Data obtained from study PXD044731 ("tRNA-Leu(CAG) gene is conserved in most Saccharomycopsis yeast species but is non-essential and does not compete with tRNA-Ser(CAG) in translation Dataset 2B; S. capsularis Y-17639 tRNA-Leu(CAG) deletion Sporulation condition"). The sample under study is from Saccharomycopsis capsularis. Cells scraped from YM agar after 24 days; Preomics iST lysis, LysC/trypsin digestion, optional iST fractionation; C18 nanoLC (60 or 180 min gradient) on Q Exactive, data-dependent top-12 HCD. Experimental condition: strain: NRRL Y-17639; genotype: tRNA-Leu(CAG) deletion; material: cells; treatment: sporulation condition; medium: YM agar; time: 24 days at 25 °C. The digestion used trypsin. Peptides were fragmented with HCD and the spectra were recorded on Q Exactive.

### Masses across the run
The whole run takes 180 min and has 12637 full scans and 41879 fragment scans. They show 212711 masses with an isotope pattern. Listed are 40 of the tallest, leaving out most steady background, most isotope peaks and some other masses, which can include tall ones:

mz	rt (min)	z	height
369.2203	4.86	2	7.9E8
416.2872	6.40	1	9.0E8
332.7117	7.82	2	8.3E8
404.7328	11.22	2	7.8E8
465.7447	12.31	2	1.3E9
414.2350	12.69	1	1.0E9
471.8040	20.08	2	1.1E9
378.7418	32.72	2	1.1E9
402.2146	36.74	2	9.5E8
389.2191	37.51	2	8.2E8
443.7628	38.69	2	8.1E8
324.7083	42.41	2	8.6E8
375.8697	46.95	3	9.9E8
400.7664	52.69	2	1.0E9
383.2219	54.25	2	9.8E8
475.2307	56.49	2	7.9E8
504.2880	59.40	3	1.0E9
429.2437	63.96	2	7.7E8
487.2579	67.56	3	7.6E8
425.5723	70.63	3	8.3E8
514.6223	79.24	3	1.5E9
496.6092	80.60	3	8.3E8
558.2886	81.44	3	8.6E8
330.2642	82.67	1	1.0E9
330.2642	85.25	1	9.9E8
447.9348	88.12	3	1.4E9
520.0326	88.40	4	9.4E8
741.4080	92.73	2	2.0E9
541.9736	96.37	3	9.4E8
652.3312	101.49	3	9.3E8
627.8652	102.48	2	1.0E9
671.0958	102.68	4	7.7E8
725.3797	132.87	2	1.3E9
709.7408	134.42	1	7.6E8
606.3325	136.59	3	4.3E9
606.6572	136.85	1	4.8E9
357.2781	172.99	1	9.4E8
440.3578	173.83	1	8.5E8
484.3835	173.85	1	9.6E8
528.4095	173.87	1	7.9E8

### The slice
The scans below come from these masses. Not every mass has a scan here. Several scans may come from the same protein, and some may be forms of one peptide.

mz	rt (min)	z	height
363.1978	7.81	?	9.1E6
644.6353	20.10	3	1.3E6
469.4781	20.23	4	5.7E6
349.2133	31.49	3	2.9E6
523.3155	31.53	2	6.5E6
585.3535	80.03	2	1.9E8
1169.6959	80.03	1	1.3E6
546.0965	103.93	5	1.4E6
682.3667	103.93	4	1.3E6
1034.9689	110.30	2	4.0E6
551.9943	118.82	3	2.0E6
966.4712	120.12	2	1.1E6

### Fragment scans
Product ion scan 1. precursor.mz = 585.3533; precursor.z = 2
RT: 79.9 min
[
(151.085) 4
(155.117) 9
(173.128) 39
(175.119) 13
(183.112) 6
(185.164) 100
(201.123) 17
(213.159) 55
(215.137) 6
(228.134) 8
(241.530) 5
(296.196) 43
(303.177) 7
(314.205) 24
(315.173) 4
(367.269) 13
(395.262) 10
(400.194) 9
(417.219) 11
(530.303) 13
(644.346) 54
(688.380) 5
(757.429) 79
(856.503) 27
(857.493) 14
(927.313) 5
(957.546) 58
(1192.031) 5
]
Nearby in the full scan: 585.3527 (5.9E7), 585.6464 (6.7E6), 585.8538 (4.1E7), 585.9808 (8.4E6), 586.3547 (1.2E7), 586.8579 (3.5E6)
Suggested sequence: VLTVINLNQR, probability 0.99
Annotated peaks:
internal TV-CO: 173.128
y1: 175.119
internal TV-H2O: 183.112
a2: 185.164
internal TV: 201.123
b2: 213.159
internal LT: 215.137
internal IN: 228.134
b3-H2O: 296.196
y2: 303.177
b3: 314.205
b4-H2O: 395.262
y3-NH3: 400.194
y3: 417.219
y4: 530.303
y5: 644.346
y6: 757.429
y7: 856.503
y8: 957.546

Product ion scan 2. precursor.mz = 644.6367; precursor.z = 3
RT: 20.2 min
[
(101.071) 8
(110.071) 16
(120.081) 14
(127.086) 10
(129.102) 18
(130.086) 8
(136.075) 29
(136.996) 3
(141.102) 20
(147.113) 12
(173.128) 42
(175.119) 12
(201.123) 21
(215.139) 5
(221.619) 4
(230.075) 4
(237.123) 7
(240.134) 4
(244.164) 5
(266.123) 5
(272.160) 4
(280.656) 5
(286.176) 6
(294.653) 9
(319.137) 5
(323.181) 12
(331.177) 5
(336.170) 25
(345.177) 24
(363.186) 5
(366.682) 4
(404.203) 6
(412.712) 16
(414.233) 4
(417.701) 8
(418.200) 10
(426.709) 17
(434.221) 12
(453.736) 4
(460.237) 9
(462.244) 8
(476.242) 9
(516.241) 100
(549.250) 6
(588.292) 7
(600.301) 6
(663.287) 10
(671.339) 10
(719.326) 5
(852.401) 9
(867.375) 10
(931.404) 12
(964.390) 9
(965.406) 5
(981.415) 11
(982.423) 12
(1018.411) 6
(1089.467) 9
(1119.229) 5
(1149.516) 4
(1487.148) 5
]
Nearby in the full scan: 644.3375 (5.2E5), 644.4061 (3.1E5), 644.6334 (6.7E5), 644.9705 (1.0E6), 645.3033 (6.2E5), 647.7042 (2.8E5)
Suggested sequence: K[+57.0215]HHQTYVNGFNDASEK, probability 0.40 or KH[+57.0215]HQTYVNGFNDASEK, probability 0.30
Same sequence; the site is what is uncertain.
Annotated peaks under the best match:
imm(Q): 101.071
imm(H): 110.071
imm(F): 120.081
y1-H2O: 129.102
y1-NH3: 130.086
imm(Y): 136.075
y1: 147.113
b3-H2O²⁺: 221.619
internal ND: 230.075
y5-H2O²⁺: 266.123
b4²⁺: 294.653
internal NGF: 319.137
b2: 323.181
b5-H2O²⁺: 336.170
b5²⁺: 345.177
y3: 363.186
b6-H2O²⁺: 417.701
b6-NH3²⁺: 418.200
b6²⁺: 426.709
y4: 434.221
b3: 460.237
b7²⁺: 476.242
y5: 549.250
b4: 588.292
y6: 663.287
b5-H2O: 671.339
b6: 852.401
y8: 867.375
y9-NH3: 964.390
y9: 981.415
y9 M+1: 982.423

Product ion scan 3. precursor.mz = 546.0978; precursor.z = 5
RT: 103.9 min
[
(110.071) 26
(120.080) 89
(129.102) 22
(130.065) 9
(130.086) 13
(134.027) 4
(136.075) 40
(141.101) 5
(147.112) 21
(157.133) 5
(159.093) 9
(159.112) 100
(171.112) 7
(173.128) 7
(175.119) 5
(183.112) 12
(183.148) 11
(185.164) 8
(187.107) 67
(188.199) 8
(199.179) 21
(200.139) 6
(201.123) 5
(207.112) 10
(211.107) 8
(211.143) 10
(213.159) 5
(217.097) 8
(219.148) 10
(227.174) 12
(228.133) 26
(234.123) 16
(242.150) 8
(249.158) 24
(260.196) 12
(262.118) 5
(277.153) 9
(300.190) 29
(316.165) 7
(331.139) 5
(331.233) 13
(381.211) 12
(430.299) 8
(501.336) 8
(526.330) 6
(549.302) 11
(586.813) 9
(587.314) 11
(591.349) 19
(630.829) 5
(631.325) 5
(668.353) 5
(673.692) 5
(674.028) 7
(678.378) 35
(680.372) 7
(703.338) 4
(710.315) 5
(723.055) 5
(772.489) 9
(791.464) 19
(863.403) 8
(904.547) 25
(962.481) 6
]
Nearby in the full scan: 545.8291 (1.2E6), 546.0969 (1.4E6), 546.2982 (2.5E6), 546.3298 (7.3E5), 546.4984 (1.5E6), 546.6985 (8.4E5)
Suggested sequence: INFSVFPAHQGGPHNHTISALAVALK, probability 0.90
Annotated peaks:
imm(H): 110.071
imm(F): 120.080
y1-H2O: 129.102
y1-NH3: 130.086
y1: 147.112
a2: 200.139
b2-NH3: 211.107
b2: 228.133
internal AVA: 242.150
y2: 260.196
internal FPA: 316.165
y3: 331.233
y4: 430.299
y5: 501.336
y20³⁺: 673.692
y20³⁺ M+1: 674.028
y8: 772.489

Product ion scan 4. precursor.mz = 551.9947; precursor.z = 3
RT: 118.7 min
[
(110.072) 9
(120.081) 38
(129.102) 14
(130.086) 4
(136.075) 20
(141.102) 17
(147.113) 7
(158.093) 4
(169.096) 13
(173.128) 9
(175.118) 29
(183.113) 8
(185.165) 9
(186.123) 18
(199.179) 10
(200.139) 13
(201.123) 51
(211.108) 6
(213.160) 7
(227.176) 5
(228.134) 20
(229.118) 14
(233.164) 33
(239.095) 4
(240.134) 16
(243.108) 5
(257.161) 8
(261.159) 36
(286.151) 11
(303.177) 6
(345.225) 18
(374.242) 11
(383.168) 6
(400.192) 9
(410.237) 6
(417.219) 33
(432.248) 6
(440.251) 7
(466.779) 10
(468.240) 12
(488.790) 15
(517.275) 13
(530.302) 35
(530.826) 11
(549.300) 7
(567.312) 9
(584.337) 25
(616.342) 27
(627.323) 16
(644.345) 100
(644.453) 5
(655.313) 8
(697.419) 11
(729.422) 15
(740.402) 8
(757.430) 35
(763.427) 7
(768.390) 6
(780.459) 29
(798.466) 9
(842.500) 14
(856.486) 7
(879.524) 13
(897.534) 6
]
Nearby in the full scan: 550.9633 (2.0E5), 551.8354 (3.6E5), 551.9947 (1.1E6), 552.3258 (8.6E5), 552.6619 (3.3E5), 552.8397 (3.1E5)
Against scan 1, this peptide measures about 484.27 Da heavier. The peaks in common include that scan's y1, y2, y3, y4, y5, y6 and y7. Moved by the same mass: scan 1's b2 to 697.419 (b6 here), b3 to 798.466 (b7 here).
Suggested sequence: DIAK[+57.0215]VLTVINLNQR, probability 0.70
Annotated peaks:
y1-NH3: 158.093
y1: 175.118
internal VL-CO: 185.165
internal IN-CO: 200.139
a2: 201.123
b2-H2O: 211.108
internal VL: 213.160
internal IN: 228.134
b2: 229.118
internal NQ: 243.108
internal AK[+57.0215]: 257.161
y2-NH3: 286.151
y2: 303.177
y3-NH3: 400.192
y3: 417.219
b4-NH3: 468.240
y4: 530.302
b5-NH3: 567.312
b5: 584.337
y5-NH3: 627.323
y5: 644.345
b6: 697.419
y6-NH3: 740.402
y6: 757.430
b7-H2O: 780.459
b7: 798.466
y7: 856.486
b8-H2O: 879.524
b8: 897.534

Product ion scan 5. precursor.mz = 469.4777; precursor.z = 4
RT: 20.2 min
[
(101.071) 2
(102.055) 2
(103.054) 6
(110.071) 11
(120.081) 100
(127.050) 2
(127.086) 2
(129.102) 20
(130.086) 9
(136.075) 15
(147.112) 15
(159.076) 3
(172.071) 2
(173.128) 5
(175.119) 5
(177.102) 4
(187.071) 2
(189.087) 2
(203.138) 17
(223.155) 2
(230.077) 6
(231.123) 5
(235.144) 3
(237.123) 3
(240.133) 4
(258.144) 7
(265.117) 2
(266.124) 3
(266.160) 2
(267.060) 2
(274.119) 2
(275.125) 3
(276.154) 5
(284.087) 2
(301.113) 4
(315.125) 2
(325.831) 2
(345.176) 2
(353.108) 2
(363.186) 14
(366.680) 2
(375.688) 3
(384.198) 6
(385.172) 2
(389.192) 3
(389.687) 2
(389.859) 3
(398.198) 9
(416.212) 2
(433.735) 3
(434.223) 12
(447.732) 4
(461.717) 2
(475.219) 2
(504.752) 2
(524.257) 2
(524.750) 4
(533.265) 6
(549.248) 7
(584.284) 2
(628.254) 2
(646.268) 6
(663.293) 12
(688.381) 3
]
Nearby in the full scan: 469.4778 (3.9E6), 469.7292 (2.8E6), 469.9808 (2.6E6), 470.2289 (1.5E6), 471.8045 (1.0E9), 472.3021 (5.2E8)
Suggested sequence: KHHQTYVNGFNDASEK, probability 0.90
Annotated peaks:
imm(Q): 101.071
imm(E): 102.055
imm(H): 110.071
imm(F): 120.081
y1-H2O: 129.102
y1-NH3: 130.086
imm(Y): 136.075
y1: 147.112
internal AS: 159.076
internal NG: 172.071
internal DA: 187.071
internal ND: 230.077
internal TY-CO: 237.123
y2-H2O: 258.144
internal TY: 265.117
y5-H2O²⁺: 266.124
b2: 266.160
y5²⁺: 275.125
y2: 276.154
internal NDA: 301.113
y3-H2O: 345.176
y3: 363.186
b6-H2O²⁺: 389.192
b6-NH3²⁺: 389.687
b6²⁺: 398.198
y4-H2O: 416.212
y4: 434.223
b7²⁺: 447.732
b8²⁺: 504.752
b9-H2O²⁺: 524.257
b9-NH3²⁺: 524.750
b9²⁺: 533.265
y5: 549.248
y6-NH3: 646.268
y6: 663.293

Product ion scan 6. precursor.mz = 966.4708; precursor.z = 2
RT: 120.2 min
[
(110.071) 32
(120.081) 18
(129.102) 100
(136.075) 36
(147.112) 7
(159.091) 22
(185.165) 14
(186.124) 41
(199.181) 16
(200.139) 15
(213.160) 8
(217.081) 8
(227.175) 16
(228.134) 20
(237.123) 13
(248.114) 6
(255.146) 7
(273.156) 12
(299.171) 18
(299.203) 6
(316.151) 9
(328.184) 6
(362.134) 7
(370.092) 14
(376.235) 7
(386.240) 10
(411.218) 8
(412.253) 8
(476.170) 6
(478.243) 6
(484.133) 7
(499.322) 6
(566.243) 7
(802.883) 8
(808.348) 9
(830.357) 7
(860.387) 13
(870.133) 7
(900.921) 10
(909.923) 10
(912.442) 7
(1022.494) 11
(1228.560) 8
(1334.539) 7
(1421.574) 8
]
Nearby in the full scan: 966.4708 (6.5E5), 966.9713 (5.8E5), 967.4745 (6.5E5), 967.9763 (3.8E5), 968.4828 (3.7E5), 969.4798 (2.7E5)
Suggested sequence: no reliable match

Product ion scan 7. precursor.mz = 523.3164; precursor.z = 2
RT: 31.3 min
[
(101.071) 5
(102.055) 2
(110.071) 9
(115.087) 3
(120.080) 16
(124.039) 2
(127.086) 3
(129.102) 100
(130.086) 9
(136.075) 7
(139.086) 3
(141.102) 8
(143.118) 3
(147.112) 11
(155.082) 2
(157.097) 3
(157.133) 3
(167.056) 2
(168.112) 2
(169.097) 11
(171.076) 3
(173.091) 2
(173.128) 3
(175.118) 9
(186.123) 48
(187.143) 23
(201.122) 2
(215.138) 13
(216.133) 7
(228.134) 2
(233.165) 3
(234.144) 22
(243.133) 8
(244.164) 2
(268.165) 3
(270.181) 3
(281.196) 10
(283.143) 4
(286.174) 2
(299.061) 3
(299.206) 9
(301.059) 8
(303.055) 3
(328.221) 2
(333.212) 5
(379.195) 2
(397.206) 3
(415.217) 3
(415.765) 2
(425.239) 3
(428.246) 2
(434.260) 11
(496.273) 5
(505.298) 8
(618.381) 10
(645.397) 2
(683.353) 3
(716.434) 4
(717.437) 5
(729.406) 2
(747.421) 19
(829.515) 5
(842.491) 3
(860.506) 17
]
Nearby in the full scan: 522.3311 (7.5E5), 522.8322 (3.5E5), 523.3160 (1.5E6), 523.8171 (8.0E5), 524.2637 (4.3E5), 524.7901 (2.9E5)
Suggested sequence: GKIELATVSK, probability 0.99
Annotated peaks:
imm(E): 102.055
y1-H2O: 129.102
y1-NH3: 130.086
y1: 147.112
internal AT-H2O: 155.082
b2-H2O: 168.112
b2-NH3: 169.097
internal AT: 173.091
internal TV-CO: 173.128
b2: 186.123
internal TV: 201.122
internal IE-CO: 215.138
y2-H2O: 216.133
y2: 234.144
internal IE: 243.133
internal LAT-H2O: 268.165
b3-H2O: 281.196
internal LAT: 286.174
b3: 299.206
y3: 333.212
internal ELAT: 415.217
b4: 428.246
y4: 434.260
y5: 505.298
y6: 618.381
y7-H2O: 729.406
y7: 747.421
y8-H2O: 842.491
y8: 860.506

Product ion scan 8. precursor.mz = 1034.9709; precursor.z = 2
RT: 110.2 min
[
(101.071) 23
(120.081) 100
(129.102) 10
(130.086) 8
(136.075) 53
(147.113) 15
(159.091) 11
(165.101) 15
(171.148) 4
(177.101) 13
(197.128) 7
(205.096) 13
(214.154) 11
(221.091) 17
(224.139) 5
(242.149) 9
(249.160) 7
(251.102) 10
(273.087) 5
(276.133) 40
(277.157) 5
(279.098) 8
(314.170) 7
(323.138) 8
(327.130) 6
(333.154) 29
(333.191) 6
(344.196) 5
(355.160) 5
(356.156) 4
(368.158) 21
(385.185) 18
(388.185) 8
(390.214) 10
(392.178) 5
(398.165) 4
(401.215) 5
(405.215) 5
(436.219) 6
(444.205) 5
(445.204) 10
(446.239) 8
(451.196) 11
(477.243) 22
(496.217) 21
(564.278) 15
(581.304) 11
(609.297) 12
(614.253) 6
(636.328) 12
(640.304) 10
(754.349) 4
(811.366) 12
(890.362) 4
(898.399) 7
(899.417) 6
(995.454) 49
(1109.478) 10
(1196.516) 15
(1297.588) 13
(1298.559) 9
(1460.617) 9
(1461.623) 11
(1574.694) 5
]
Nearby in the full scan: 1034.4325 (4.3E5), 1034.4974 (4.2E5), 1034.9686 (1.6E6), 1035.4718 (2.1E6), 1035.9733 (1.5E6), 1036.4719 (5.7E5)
Suggested sequence: YGFQLYTSNPSGNYSGWK, probability 0.99
Annotated peaks:
imm(Q): 101.071
imm(F): 120.081
y1-H2O: 129.102
y1-NH3: 130.086
imm(Y): 136.075
y1: 147.113
imm(W): 159.091
internal GF-CO: 177.101
internal GF: 205.096
internal QL-CO: 214.154
b2: 221.091
internal QL: 242.149
internal YS: 251.102
internal FQ: 276.133
internal GFQ: 333.154
y2: 333.191
internal NPSG: 356.156
b3: 368.158
y3: 390.214
internal QLY: 405.215
internal GFQL: 446.239
y4: 477.243
b4: 496.217
a5: 581.304
b5: 609.297
y5: 640.304
y6: 754.349
y7: 811.366
y8: 898.399
y9: 995.454
y11: 1196.516
y12: 1297.588
b12-NH3: 1298.559
y13: 1460.617
y13 M+1: 1461.623
b14-H2O: 1574.694

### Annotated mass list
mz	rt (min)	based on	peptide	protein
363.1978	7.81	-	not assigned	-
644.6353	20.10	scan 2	K[+57.0215]HHQTYVNGFNDASEK (only a guess)	Superoxide dismutase (A0AAV5QJ74), if the peptide is right
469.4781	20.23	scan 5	KHHQTYVNGFNDASEK	Superoxide dismutase (A0AAV5QJ74)
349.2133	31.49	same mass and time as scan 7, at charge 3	GKIELATVSK	Proteasome core particle subunit alpha 3 (A0AAV5QQX5)
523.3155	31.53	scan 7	GKIELATVSK	Proteasome core particle subunit alpha 3 (A0AAV5QQX5)
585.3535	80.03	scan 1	VLTVINLNQR	Ribosomal 60S subunit protein L35B (A0AAV5QGY2)
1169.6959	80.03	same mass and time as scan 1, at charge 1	VLTVINLNQR	Ribosomal 60S subunit protein L35B (A0AAV5QGY2)
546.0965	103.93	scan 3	INFSVFPAHQGGPHNHTISALAVALK	Serine hydroxymethyltransferase (A0AAV5QFL8)
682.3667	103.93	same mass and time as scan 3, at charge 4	INFSVFPAHQGGPHNHTISALAVALK	Serine hydroxymethyltransferase (A0AAV5QFL8)
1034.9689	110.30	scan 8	YGFQLYTSNPSGNYSGWK	Proteasome core particle subunit alpha 3 (A0AAV5QQX5)
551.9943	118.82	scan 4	DIAK[+57.0215]VLTVINLNQR (uncertain)	Ribosomal 60S subunit protein L35B (A0AAV5QGY2), if the peptide is right
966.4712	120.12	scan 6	not assigned	-

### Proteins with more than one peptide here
- Scans 7 and 8: 2 peptides of Proteasome core particle subunit alpha 3 (DASC09_041490, A0AAV5QQX5, Saccharomycopsis crataegensis). These scans cover residues 143-160 and 208-217 of its 253 residues.